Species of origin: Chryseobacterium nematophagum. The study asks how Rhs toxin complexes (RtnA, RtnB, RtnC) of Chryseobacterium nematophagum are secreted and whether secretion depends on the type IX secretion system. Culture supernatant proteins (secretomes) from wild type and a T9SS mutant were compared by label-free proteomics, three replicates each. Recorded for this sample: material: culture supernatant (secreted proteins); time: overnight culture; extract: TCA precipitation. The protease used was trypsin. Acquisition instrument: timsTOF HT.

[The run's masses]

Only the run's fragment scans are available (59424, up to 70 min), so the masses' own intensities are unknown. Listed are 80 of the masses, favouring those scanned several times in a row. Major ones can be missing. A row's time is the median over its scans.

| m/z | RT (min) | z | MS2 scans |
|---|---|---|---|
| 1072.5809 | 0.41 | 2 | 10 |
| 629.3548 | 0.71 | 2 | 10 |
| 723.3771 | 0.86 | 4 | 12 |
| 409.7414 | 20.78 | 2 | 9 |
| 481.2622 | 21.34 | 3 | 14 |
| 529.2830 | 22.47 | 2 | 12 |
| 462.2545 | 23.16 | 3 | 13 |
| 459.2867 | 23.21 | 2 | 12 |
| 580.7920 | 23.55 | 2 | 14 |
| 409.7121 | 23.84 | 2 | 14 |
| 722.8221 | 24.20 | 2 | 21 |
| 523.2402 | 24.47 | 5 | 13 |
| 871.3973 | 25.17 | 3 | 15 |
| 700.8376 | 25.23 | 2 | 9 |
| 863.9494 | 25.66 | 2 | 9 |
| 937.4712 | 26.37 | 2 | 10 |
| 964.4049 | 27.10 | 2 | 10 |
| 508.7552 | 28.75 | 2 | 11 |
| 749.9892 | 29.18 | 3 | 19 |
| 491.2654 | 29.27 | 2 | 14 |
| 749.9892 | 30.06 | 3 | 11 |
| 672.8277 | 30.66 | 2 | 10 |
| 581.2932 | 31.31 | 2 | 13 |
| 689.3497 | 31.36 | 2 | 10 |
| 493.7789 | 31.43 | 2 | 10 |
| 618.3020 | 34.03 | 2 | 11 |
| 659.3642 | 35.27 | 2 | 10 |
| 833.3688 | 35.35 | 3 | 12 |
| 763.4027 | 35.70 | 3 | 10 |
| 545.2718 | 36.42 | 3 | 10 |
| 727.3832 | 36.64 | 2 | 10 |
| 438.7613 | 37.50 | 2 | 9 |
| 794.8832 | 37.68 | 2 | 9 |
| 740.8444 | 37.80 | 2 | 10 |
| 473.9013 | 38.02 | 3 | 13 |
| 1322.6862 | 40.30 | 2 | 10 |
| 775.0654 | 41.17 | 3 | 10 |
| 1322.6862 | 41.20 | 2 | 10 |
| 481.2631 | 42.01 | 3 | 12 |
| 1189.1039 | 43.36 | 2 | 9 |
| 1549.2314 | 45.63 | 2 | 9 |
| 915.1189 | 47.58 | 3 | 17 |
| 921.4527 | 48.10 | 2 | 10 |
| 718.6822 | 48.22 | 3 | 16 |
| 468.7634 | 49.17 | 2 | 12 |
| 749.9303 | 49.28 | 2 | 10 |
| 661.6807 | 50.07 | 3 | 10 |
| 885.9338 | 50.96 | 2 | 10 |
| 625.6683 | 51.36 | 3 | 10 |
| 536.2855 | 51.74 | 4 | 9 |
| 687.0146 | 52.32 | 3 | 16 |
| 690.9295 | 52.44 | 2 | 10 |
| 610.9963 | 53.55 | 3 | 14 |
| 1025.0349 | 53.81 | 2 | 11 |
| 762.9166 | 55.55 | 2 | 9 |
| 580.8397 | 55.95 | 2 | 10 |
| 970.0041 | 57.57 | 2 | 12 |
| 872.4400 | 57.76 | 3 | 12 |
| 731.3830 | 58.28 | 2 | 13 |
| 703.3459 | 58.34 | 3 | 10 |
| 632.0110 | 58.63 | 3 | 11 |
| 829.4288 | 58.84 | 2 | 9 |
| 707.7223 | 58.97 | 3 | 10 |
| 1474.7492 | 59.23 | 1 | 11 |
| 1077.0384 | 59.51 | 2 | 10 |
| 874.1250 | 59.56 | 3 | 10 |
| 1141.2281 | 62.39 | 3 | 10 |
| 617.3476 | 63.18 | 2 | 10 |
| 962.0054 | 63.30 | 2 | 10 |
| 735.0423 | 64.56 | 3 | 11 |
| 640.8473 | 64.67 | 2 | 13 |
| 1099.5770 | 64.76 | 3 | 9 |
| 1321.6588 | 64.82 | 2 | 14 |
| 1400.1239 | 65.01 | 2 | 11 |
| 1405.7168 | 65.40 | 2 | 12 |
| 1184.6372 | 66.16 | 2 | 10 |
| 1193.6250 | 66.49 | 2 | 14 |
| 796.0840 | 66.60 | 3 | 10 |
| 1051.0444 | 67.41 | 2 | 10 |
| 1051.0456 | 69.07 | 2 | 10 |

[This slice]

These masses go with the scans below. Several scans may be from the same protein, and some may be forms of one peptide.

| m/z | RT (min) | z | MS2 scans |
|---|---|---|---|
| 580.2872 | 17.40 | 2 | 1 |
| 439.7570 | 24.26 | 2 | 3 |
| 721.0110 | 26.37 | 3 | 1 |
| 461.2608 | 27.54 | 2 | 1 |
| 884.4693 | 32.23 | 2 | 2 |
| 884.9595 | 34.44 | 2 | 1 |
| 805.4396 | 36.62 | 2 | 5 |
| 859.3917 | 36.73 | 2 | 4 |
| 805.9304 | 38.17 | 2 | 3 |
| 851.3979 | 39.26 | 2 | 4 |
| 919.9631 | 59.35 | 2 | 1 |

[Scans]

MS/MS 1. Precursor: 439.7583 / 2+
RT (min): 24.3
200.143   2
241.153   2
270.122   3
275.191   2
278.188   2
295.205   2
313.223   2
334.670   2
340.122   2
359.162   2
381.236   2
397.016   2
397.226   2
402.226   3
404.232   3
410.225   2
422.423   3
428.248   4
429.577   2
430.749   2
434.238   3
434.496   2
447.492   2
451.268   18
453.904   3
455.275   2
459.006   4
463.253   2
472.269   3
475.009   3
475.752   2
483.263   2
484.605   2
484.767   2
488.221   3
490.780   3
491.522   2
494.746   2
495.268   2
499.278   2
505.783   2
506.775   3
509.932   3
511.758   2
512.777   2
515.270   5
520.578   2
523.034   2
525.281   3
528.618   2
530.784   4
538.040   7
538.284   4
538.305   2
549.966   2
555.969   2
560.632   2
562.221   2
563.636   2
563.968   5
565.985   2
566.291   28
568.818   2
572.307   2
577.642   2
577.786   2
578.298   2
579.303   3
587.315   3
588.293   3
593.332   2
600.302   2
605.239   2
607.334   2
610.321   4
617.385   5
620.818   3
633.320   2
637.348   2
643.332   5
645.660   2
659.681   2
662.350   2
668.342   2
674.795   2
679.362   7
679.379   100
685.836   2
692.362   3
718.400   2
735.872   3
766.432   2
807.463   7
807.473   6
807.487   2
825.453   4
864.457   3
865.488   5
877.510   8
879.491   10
Proposed sequence: AKLDLYR - 90%
From: SusC/RagA family TonB-linked outer membrane protein (D1632_13015, A0A3M7L928)
Peaks accounted for: 451.268 = y_3+; 566.291 = y_4+; 679.379 = y_5+; 807.473 = y_6+; 404.232 = y_6++; 200.143 = b_2+; 313.223 = b_3+; 428.248 = b_4+; 434.238 = y_3-NH3+; 662.350 = y_5-NH3+; 430.749 = prec-H2O++

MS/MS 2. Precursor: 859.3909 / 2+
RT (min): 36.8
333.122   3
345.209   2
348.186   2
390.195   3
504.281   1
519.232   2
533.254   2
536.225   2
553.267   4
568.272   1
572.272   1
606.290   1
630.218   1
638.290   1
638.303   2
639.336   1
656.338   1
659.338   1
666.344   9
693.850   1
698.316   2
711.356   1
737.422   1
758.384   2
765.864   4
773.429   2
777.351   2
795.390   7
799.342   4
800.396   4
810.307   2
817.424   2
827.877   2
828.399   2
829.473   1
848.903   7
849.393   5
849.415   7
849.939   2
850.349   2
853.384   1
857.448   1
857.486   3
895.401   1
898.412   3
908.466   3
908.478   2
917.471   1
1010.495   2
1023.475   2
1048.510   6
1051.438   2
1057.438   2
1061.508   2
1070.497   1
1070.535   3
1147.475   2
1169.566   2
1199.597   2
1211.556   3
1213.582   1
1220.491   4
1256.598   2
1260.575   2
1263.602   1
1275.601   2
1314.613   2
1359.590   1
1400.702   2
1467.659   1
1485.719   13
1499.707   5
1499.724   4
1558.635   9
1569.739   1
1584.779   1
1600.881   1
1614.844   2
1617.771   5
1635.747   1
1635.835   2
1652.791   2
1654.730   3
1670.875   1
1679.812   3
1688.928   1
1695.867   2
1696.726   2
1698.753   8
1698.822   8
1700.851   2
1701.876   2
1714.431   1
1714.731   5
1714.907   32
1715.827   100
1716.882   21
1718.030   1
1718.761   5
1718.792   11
Proposed sequence: M[Oxidation]ANADQYIELYNEK - 90%
From: SusC/RagA family TonB-linked outer membrane protein (D1632_13015, A0A3M7L928)
Peaks accounted for: 390.195 = y_3+; 553.267 = y_4+; 666.344 = y_5+; 795.390 = y_6+; 908.478 = y_7+; 1199.597 = y_9+; 1314.613 = y_10+; 1499.707 = y_12+; 333.122 = b_3+; 810.307 = b_7+; 536.225 = y_4-NH3+; 777.351 = y_13-NH3++; 630.218 = b_6-NH3+

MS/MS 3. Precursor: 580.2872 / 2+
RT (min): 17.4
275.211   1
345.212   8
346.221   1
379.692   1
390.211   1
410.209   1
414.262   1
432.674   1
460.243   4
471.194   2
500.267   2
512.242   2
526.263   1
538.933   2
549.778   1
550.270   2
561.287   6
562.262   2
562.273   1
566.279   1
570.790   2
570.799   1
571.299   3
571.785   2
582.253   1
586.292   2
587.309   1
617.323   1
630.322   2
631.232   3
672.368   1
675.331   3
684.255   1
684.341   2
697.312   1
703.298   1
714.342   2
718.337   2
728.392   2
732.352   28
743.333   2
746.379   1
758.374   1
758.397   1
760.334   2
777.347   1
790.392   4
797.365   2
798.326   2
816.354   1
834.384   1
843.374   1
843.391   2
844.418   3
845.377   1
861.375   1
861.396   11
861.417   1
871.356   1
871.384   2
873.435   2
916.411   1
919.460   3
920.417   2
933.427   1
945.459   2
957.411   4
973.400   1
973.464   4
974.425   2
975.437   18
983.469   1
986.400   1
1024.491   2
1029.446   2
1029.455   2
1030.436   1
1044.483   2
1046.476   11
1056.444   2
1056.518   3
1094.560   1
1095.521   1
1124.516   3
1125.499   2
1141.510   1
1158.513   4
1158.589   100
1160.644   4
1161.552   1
Proposed sequence: LANEGNTDPTK - 99%
From: SusC/RagA family TonB-linked outer membrane protein (D1632_13015, A0A3M7L928)
Peaks accounted for: 345.212 = y_3+; 460.243 = y_4+; 561.287 = y_5+; 675.331 = y_6+; 732.352 = y_7+; 861.396 = y_8+; 975.437 = y_9+; 1046.476 = y_10+; 714.342 = y_7-H2O+; 843.391 = y_8-H2O+; 1029.446 = y_10-NH3+; 582.253 = b_6-NH3+; 798.326 = b_8-NH3+

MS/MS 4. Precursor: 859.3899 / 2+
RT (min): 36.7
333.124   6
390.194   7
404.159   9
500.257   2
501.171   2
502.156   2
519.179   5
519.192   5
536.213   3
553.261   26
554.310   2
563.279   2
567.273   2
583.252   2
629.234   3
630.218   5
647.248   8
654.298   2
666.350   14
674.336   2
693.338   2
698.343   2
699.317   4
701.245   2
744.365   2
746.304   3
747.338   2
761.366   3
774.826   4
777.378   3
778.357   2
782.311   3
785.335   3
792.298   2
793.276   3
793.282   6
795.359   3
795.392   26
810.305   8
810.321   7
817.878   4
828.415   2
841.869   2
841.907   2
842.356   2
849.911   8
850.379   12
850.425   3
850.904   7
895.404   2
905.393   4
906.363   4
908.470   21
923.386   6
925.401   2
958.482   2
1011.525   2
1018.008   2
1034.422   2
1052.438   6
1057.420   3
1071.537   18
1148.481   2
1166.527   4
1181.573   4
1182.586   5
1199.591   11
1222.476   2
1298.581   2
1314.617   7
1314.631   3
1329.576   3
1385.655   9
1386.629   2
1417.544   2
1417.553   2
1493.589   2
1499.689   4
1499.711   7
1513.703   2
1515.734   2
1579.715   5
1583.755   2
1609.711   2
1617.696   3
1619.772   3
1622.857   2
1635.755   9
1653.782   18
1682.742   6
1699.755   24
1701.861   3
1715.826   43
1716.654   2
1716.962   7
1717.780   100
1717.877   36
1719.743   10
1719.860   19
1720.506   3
The same precursor as scan 2 and at about the same time. Shared peaks include scan 2's y_3+, y_4+, y_5+, y_6+, y_7+, y_9+, y_10+ and y_12+.
Proposed sequence: M[Oxidation]ANADQYIELYNEK - 99%
From: SusC/RagA family TonB-linked outer membrane protein (D1632_13015, A0A3M7L928)
Peaks accounted for: 390.194 = y_3+; 553.261 = y_4+; 666.350 = y_5+; 795.392 = y_6+; 908.470 = y_7+; 1071.537 = y_8+; 1199.591 = y_9+; 1314.617 = y_10+; 1385.655 = y_11+; 693.338 = y_11++; 1499.711 = y_12+; 333.124 = b_3+; 404.159 = b_4+; 519.192 = b_5+; 647.248 = b_6+; 810.305 = b_7+; 923.386 = b_8+; 1052.438 = b_9+; 777.378 = y_6-H2O+; 778.357 = y_6-NH3+; 1181.573 = y_9-H2O+; 1182.586 = y_9-NH3+; 501.171 = b_5-H2O+; 502.156 = b_5-NH3+; 629.234 = b_6-H2O+; 630.218 = b_6-NH3+; 792.298 = b_7-H2O+; 793.282 = b_7-NH3+; 905.393 = b_8-H2O+; 906.363 = b_8-NH3+; 1034.422 = b_9-H2O+; 1148.481 = b_10-NH3+; 782.311 = a_7+; 895.404 = a_8+; 850.379 = prec-H2O++; 1717.780 = prec+

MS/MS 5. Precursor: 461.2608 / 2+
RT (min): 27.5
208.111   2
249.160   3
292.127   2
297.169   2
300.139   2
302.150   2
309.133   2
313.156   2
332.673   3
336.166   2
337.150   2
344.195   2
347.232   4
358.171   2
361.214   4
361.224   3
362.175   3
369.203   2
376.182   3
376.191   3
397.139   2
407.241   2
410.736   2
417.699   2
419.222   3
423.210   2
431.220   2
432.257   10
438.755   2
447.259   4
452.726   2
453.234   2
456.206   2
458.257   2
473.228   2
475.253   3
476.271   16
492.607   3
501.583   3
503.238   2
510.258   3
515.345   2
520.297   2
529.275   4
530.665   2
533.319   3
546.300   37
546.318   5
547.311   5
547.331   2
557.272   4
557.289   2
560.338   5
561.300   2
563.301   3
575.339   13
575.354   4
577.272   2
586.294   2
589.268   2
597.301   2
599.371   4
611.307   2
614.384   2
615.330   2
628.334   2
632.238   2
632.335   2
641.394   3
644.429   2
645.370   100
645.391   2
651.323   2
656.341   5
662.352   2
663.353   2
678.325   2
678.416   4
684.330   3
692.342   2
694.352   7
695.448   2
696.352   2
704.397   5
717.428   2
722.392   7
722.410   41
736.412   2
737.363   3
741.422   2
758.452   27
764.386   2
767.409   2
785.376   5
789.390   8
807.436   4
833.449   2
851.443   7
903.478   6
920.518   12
Proposed sequence: YLVNASVR - 99%
From: SusC/RagA family TonB-linked outer membrane protein (D1632_13015, A0A3M7L928)
Peaks accounted for: 361.224 = y_3+; 432.257 = y_4+; 546.300 = y_5+; 645.370 = y_6+; 758.452 = y_7+; 561.300 = b_5+; 344.195 = y_3-NH3+; 529.275 = y_5-NH3+; 741.422 = y_7-NH3+; 249.160 = a_2+

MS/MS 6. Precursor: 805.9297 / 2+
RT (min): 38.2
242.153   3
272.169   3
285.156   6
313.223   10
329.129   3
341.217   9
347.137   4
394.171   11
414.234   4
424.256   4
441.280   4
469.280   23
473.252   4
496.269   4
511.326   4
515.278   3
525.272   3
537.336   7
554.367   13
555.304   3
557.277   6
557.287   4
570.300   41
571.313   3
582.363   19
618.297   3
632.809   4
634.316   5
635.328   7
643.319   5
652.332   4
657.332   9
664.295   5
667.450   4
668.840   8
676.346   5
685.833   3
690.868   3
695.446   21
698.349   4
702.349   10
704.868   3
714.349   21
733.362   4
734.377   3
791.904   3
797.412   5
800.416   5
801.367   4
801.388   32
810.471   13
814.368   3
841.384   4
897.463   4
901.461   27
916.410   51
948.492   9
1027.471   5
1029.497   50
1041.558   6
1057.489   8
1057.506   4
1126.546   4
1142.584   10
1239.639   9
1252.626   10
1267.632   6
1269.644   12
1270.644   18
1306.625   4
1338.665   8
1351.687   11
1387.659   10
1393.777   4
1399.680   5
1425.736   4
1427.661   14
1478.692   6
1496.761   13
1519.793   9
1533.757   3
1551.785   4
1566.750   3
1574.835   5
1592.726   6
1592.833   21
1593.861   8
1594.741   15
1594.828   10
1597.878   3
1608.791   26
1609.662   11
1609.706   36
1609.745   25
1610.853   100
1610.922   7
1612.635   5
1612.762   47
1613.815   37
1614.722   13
Proposed sequence: LAGVQILN[Deamidated]SGSPGGSPR - 99%
From: SusC/RagA family TonB-linked outer membrane protein (D1632_13015, A0A3M7L928)
Peaks accounted for: 272.169 = y_2+; 473.252 = y_5+; 570.300 = y_6+; 657.332 = y_7+; 714.349 = y_8+; 801.388 = y_9+; 916.410 = y_10+; 1029.497 = y_11+; 1142.584 = y_12+; 1270.644 = y_13+; 242.153 = b_3+; 341.217 = b_4+; 469.280 = b_5+; 582.363 = b_6+; 695.446 = b_7+; 810.471 = b_8+; 1041.558 = b_11+; 1252.626 = y_13-H2O+; 1351.687 = y_14-H2O+; 676.346 = y_14-H2O++; 704.868 = y_15-H2O++; 313.223 = a_4+; 441.280 = a_5+; 554.367 = a_6+; 667.450 = a_7+; 797.412 = prec-NH3++; 1610.853 = prec+; 285.156 = int GVQ

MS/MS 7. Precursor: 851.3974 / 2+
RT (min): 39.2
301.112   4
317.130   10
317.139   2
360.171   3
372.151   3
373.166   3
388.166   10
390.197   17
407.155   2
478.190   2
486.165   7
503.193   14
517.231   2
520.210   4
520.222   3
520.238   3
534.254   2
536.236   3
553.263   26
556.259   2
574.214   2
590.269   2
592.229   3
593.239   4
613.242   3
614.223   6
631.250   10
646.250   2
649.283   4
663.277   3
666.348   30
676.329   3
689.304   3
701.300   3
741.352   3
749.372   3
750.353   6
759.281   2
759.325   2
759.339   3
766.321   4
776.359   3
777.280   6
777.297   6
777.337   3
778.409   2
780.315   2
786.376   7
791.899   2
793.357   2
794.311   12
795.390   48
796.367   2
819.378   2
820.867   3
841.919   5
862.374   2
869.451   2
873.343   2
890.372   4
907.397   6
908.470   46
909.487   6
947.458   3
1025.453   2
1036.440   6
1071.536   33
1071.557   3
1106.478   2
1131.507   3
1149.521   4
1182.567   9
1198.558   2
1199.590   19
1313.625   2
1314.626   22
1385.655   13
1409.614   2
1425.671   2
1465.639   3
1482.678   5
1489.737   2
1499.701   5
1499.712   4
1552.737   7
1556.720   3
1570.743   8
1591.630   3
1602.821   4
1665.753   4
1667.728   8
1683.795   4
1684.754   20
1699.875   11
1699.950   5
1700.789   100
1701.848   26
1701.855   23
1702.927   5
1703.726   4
Compared with scan 4, the neutral mass is about 15.99 Da lighter. Shared peaks include that scan's y_5+, y_6+, y_7+, y_8+, y_9+, y_10+, y_11+ and y_12+. Moved by the same mass: that scan's b_4+ to 388.166, b_6+ to 631.250, b_7+ to 794.311, b_8+ to 907.397, b_9+ to 1036.440.
Proposed sequence: MANADQYIELYNEK - 99%
From: SusC/RagA family TonB-linked outer membrane protein (D1632_13015, A0A3M7L928)
Peaks accounted for: 390.197 = y_3+; 553.263 = y_4+; 666.348 = y_5+; 795.390 = y_6+; 908.470 = y_7+; 1071.536 = y_8+; 1199.590 = y_9+; 1314.626 = y_10+; 1385.655 = y_11+; 1499.701 = y_12+; 750.353 = y_12++; 1570.743 = y_13+; 317.130 = b_3+; 388.166 = b_4+; 503.193 = b_5+; 631.250 = b_6+; 794.311 = b_7+; 907.397 = b_8+; 1036.440 = b_9+; 1149.521 = b_10+; 373.166 = y_3-NH3+; 536.236 = y_4-NH3+; 1182.567 = y_9-NH3+; 1482.678 = y_12-NH3+; 741.352 = y_12-H2O++; 1552.737 = y_13-H2O+; 486.165 = b_5-NH3+; 613.242 = b_6-H2O+; 614.223 = b_6-NH3+; 777.280 = b_7-NH3+; 890.372 = b_8-NH3+; 1131.507 = b_10-H2O+; 1409.614 = b_12-NH3+; 360.171 = a_4+; 766.321 = a_7+; 301.112 = int NAD; 372.151 = int ANAD; 407.155 = int DQY; 478.190 = int ADQY; 520.238 = int DQYI; 534.254 = int QYIE

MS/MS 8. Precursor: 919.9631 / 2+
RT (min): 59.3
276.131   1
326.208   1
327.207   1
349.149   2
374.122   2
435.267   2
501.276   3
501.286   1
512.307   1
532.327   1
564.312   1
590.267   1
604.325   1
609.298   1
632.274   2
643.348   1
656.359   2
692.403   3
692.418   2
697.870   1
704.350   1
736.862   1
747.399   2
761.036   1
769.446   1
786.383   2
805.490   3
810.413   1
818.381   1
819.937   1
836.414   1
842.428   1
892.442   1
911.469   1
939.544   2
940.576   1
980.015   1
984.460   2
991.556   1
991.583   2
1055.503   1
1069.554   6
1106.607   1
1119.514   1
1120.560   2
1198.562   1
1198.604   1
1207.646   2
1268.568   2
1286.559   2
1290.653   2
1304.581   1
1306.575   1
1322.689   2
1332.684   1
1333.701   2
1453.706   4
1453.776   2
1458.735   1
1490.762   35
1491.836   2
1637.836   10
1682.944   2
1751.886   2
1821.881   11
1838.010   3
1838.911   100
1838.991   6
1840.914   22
Proposed sequence: SNFPADTDWLKEIFR - 99%
From: SusC/RagA family TonB-linked outer membrane protein (D1632_13015, A0A3M7L928)
Peaks accounted for: 435.267 = y_3+; 564.312 = y_4+; 692.403 = y_5+; 805.490 = y_6+; 991.583 = y_7+; 1106.607 = y_8+; 1207.646 = y_9+; 604.325 = y_9++; 1322.689 = y_10+; 1490.762 = y_12+; 1637.836 = y_13+; 1751.886 = y_14+; 349.149 = b_3+; 632.274 = b_6+; 810.413 = y_13-H2O++; 1838.911 = prec+

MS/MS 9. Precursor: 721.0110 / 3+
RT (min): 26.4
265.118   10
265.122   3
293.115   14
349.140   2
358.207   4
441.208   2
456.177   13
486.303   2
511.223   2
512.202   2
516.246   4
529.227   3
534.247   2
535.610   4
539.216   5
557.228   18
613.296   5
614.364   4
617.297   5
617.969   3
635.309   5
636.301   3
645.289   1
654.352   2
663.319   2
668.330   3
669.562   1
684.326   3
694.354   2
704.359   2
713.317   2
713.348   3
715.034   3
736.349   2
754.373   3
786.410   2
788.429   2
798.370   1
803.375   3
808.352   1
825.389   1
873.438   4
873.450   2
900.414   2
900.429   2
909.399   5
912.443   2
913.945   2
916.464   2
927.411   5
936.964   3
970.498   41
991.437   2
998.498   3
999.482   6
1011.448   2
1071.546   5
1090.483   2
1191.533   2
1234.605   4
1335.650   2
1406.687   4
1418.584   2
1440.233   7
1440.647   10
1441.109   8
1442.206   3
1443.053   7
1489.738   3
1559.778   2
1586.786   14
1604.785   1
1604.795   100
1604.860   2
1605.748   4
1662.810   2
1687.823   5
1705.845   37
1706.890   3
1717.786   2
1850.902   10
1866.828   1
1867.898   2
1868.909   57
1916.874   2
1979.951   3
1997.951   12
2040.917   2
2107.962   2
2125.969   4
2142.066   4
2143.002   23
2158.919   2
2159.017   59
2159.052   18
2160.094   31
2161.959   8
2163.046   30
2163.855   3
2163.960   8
Proposed sequence: YEYTPTATYTPSGDQKPNK - 99%
From: SusC/RagA family TonB-linked outer membrane protein (D1632_13015, A0A3M7L928)
Peaks accounted for: 358.207 = y_3+; 486.303 = y_4+; 614.364 = y_5+; 786.410 = y_7+; 873.438 = y_8+; 970.498 = y_9+; 1071.546 = y_10+; 1234.605 = y_11+; 1335.650 = y_12+; 668.330 = y_12++; 1406.687 = y_13+; 754.373 = y_14++; 1604.795 = y_15+; 1705.845 = y_16+; 1868.909 = y_17+; 1997.951 = y_18+; 999.482 = y_18++; 293.115 = b_2+; 456.177 = b_3+; 557.228 = b_4+; 927.411 = b_8+; 1090.483 = b_9+; 1191.533 = b_10+; 1489.738 = y_14-H2O+; 1586.786 = y_15-H2O+; 1687.823 = y_16-H2O+; 1850.902 = y_17-H2O+; 1979.951 = y_18-H2O+; 539.216 = b_4-H2O+; 808.352 = b_7-H2O+; 909.399 = b_8-H2O+; 265.118 = a_2+; 529.227 = a_4+; 613.296 = int PSGDQK; 635.309 = int PTATYT

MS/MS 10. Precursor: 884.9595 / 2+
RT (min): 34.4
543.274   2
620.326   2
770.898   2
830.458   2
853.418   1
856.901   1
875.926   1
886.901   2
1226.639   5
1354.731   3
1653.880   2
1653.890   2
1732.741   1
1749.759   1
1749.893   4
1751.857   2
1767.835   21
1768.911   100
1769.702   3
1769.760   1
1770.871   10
Proposed sequence: DLADKPNANPISSIQ[Deamidated]GK - 80%
From: SusC/RagA family TonB-linked outer membrane protein (D1632_13015, A0A3M7L928), if the peptide is right
Peaks accounted for: 620.326 = y_6+; 830.458 = y_8+; 1226.639 = y_12+; 1354.731 = y_13+; 770.898 = y_15++; 1653.880 = y_16+; 543.274 = b_5+; 1768.911 = prec+

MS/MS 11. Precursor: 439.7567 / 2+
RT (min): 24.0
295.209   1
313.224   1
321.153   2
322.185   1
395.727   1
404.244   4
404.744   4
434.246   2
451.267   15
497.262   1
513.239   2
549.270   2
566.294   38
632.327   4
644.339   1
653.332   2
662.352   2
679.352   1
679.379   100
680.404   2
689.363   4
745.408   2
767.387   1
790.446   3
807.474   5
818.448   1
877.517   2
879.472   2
Same precursor as scan 1 and at about the same time. Recurring here: that scan's b_3+, y_3+, y_4+, y_5+ and y_6+.
Proposed sequence: AKLDLYR - 99%
From: SusC/RagA family TonB-linked outer membrane protein (D1632_13015, A0A3M7L928)
Peaks accounted for: 451.267 = y_3+; 566.294 = y_4+; 679.379 = y_5+; 807.474 = y_6+; 404.244 = y_6++; 313.224 = b_3+; 321.153 = y_2-NH3+; 549.270 = y_4-NH3+; 662.352 = y_5-NH3+; 790.446 = y_6-NH3+; 395.727 = y_6-NH3++

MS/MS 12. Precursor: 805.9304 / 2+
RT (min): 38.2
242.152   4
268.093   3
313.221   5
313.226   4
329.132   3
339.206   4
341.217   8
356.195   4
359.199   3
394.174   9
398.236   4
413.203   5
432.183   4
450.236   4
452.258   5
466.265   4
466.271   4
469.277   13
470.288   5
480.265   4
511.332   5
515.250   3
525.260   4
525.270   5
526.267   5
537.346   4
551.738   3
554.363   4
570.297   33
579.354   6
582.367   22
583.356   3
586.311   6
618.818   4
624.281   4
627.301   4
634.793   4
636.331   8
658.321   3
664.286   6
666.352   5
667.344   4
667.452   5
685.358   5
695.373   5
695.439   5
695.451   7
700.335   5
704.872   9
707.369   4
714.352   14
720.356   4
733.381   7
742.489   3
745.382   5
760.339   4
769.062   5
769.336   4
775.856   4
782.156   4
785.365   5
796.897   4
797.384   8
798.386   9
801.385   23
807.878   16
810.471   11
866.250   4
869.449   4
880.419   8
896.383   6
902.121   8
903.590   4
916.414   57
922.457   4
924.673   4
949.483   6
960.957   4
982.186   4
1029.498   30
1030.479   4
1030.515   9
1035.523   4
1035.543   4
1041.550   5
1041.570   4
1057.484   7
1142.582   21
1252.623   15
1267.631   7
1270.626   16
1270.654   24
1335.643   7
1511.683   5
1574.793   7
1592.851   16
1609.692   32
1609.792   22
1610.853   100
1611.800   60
The same precursor as scan 6 and at about the same time. Shared peaks include scan 6's b_11+, y_6+, y_8+, y_9+, y_10+, y_11+, y_12+ and y_13+.
Proposed sequence: LAGVQILN[Deamidated]SGSPGGSPR - 99%
From: SusC/RagA family TonB-linked outer membrane protein (D1632_13015, A0A3M7L928)
Peaks accounted for: 359.199 = y_3+; 570.297 = y_6+; 714.352 = y_8+; 801.385 = y_9+; 916.414 = y_10+; 1029.498 = y_11+; 515.250 = y_11++; 1142.582 = y_12+; 1270.626 = y_13+; 685.358 = y_14++; 242.152 = b_3+; 341.217 = b_4+; 469.277 = b_5+; 582.367 = b_6+; 695.439 = b_7+; 810.471 = b_8+; 1041.550 = b_11+; 1252.623 = y_13-H2O+; 627.301 = y_13-NH3++; 704.872 = y_15-H2O++; 313.221 = a_4+; 554.363 = a_6+; 667.452 = a_7+; 1610.853 = prec+; 356.195 = int AGVQ

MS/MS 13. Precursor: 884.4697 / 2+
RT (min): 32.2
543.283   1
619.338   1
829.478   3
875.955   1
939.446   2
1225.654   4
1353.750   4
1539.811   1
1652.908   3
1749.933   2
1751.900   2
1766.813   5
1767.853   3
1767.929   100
Proposed sequence: DLADKPNANPISSIQGK - 90%
From: SusC/RagA family TonB-linked outer membrane protein (D1632_13015, A0A3M7L928)
Peaks accounted for: 619.338 = y_6+; 829.478 = y_8+; 1225.654 = y_12+; 1353.750 = y_13+; 1539.811 = y_15+; 1652.908 = y_16+; 543.283 = b_5+; 939.446 = b_9+; 875.955 = prec-NH3++; 1767.929 = prec+

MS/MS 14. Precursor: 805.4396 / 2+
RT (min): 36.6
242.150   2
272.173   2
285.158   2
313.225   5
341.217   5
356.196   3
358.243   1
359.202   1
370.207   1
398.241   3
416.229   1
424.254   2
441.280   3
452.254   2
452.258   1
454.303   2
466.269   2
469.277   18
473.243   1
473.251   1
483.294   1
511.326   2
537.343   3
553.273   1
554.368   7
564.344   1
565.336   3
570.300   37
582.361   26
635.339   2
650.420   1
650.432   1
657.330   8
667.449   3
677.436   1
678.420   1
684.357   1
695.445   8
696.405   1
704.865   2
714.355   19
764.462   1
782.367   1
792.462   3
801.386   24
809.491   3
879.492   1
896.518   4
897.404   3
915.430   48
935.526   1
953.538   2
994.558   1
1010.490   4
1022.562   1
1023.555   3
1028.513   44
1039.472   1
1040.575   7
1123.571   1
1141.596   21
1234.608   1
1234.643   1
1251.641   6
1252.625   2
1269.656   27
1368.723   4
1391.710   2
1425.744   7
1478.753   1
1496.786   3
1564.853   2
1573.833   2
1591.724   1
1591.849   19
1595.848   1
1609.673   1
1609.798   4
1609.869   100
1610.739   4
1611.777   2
Against scan 6, the neutral mass is about 0.98 Da lighter. Shared peaks include scan 6's b_6+, b_7+, y_2+, y_5+, y_6+, y_7+, y_8+ and y_9+. Shifted by that mass: scan 6's b_8+ to 809.491, b_11+ to 1040.575, y_10+ to 915.430, y_11+ to 1028.513, y_12+ to 1141.596.
Proposed sequence: LAGVQILNSGSPGGSPR - 99%
From: SusC/RagA family TonB-linked outer membrane protein (D1632_13015, A0A3M7L928)
Peaks accounted for: 272.173 = y_2+; 359.202 = y_3+; 416.229 = y_4+; 473.243 = y_5+; 570.300 = y_6+; 657.330 = y_7+; 714.355 = y_8+; 801.386 = y_9+; 915.430 = y_10+; 1028.513 = y_11+; 1141.596 = y_12+; 1269.656 = y_13+; 1368.723 = y_14+; 1425.744 = y_15+; 1496.786 = y_16+; 242.150 = b_3+; 341.217 = b_4+; 469.277 = b_5+; 582.361 = b_6+; 695.445 = b_7+; 809.491 = b_8+; 896.518 = b_9+; 953.538 = b_10+; 1040.575 = b_11+; 553.273 = y_6-NH3+; 1251.641 = y_13-H2O+; 1252.625 = y_13-NH3+; 704.865 = y_15-NH3++; 452.254 = b_5-NH3+; 565.336 = b_6-NH3+; 677.436 = b_7-H2O+; 678.420 = b_7-NH3+; 792.462 = b_8-NH3+; 879.492 = b_9-NH3+; 935.526 = b_10-H2O+; 1022.562 = b_11-H2O+; 1023.555 = b_11-NH3+; 1234.643 = b_14-NH3+; 313.225 = a_4+; 441.280 = a_5+; 554.368 = a_6+; 667.449 = a_7+; 1609.869 = prec+; 285.158 = int GVQ; 356.196 = int AGVQ; 398.241 = int GVQI; 454.303 = int VQIL

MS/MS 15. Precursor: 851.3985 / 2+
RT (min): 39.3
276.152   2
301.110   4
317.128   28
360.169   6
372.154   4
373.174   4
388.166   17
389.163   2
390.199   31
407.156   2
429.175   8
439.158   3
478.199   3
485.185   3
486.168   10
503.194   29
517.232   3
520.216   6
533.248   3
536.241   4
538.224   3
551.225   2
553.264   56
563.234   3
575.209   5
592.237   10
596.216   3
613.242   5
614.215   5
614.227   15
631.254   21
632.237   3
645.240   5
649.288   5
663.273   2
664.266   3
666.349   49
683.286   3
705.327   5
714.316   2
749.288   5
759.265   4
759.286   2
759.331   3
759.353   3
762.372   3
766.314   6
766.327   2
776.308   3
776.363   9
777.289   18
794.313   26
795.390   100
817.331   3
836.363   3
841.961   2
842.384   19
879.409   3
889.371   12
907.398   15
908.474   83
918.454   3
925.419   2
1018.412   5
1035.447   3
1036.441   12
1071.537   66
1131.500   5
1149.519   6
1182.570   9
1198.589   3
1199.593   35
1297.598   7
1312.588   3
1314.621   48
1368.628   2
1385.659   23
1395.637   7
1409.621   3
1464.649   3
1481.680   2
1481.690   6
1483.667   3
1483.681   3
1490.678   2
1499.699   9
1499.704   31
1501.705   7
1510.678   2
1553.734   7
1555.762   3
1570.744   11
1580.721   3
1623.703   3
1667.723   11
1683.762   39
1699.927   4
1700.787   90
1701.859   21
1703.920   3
The same precursor as scan 7 and at about the same time. The peaks in common include that scan's y_6+, y_7+, y_8+, y_9+, y_10+, y_11+, y_12+ and y_13+.
Proposed sequence: MANADQYIELYNEK - 99%
From: SusC/RagA family TonB-linked outer membrane protein (D1632_13015, A0A3M7L928)
Peaks accounted for: 276.152 = y_2+; 390.199 = y_3+; 553.264 = y_4+; 666.349 = y_5+; 795.390 = y_6+; 908.474 = y_7+; 1071.537 = y_8+; 1199.593 = y_9+; 1314.621 = y_10+; 1385.659 = y_11+; 1499.699 = y_12+; 1570.744 = y_13+; 317.128 = b_3+; 388.166 = b_4+; 503.194 = b_5+; 631.254 = b_6+; 794.313 = b_7+; 907.398 = b_8+; 1036.441 = b_9+; 1149.519 = b_10+; 1312.588 = b_11+; 373.174 = y_3-NH3+; 536.241 = y_4-NH3+; 1182.570 = y_9-NH3+; 1297.598 = y_10-NH3+; 1368.628 = y_11-NH3+; 1481.690 = y_12-H2O+; 485.185 = b_5-H2O+; 486.168 = b_5-NH3+; 613.242 = b_6-H2O+; 614.227 = b_6-NH3+; 776.308 = b_7-H2O+; 777.289 = b_7-NH3+; 360.169 = a_4+; 766.314 = a_7+; 879.409 = a_8+; 842.384 = prec-H2O++; 372.154 = int ANAD; 407.156 = int DQY; 429.175 = int NADQ

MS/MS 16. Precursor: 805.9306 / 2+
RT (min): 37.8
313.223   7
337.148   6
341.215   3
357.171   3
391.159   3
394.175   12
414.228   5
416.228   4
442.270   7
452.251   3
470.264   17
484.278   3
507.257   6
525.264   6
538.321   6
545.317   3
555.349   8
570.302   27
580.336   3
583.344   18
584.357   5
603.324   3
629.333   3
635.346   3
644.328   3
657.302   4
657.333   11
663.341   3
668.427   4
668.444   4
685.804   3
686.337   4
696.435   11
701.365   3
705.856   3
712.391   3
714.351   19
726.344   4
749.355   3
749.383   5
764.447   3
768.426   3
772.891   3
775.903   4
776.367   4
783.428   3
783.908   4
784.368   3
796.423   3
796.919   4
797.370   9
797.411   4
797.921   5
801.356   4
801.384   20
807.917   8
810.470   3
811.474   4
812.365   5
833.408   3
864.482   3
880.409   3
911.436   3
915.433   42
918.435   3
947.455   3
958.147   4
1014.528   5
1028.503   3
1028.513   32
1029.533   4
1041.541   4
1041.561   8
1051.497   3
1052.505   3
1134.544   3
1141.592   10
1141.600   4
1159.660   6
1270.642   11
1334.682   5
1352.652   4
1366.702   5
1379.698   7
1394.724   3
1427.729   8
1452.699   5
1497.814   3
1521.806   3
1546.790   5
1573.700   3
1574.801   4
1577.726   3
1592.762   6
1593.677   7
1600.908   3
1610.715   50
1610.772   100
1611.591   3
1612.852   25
Same precursor as scan 12 and at about the same time. A modification may sit on another residue here, which would move the fragments between the two sites. Recurring here: that scan's b_4+, b_8+, b_11+, y_6+, y_8+, y_9+ and y_13+.
Proposed sequence: LAGVQ[Deamidated]ILNSGSPGGSPR - 99%
From: SusC/RagA family TonB-linked outer membrane protein (D1632_13015, A0A3M7L928)
Peaks accounted for: 416.228 = y_4+; 570.302 = y_6+; 657.333 = y_7+; 714.351 = y_8+; 801.384 = y_9+; 915.433 = y_10+; 1028.513 = y_11+; 1141.600 = y_12+; 1270.642 = y_13+; 749.383 = y_16++; 341.215 = b_4+; 470.264 = b_5+; 583.344 = b_6+; 696.435 = b_7+; 810.470 = b_8+; 1041.561 = b_11+; 784.368 = y_9-NH3+; 452.251 = b_5-H2O+; 313.223 = a_4+; 442.270 = a_5+; 555.349 = a_6+; 796.919 = prec-H2O++; 797.411 = prec-NH3++

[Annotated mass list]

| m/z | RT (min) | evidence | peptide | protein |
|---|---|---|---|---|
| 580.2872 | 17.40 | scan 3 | LANEGNTDPTK | SusC/RagA family TonB-linked outer membrane protein (A0A3M7L928) |
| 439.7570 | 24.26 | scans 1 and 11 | AKLDLYR | SusC/RagA family TonB-linked outer membrane protein (A0A3M7L928) |
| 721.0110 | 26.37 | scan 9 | YEYTPTATYTPSGDQKPNK | SusC/RagA family TonB-linked outer membrane protein (A0A3M7L928) |
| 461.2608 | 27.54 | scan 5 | YLVNASVR | SusC/RagA family TonB-linked outer membrane protein (A0A3M7L928) |
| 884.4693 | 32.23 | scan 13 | DLADKPNANPISSIQGK | SusC/RagA family TonB-linked outer membrane protein (A0A3M7L928) |
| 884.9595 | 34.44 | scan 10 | DLADKPNANPISSIQ[Deamidated]GK (uncertain) | SusC/RagA family TonB-linked outer membrane protein (A0A3M7L928), if the peptide is right |
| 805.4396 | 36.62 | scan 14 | LAGVQILNSGSPGGSPR | SusC/RagA family TonB-linked outer membrane protein (A0A3M7L928) |
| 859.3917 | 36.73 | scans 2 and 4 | M[Oxidation]ANADQYIELYNEK | SusC/RagA family TonB-linked outer membrane protein (A0A3M7L928) |
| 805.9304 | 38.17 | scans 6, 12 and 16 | LAGVQILN[Deamidated]SGSPGGSPR | SusC/RagA family TonB-linked outer membrane protein (A0A3M7L928) |
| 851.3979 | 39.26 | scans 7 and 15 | MANADQYIELYNEK | SusC/RagA family TonB-linked outer membrane protein (A0A3M7L928) |
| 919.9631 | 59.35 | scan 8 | SNFPADTDWLKEIFR | SusC/RagA family TonB-linked outer membrane protein (A0A3M7L928) |

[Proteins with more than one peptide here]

- Scans 1, 2, 3, 4, 5, 6, 7, 8, 9, 11, 12, 13, 14, 15 and 16: 8 peptides of SusC/RagA family TonB-linked outer membrane protein (D1632_13015, A0A3M7L928). These scans cover residues 64-97, 185-209, 214-228, 343-349, 387-405 and 507-514 of its 941 residues. Scan 10 may belong here too.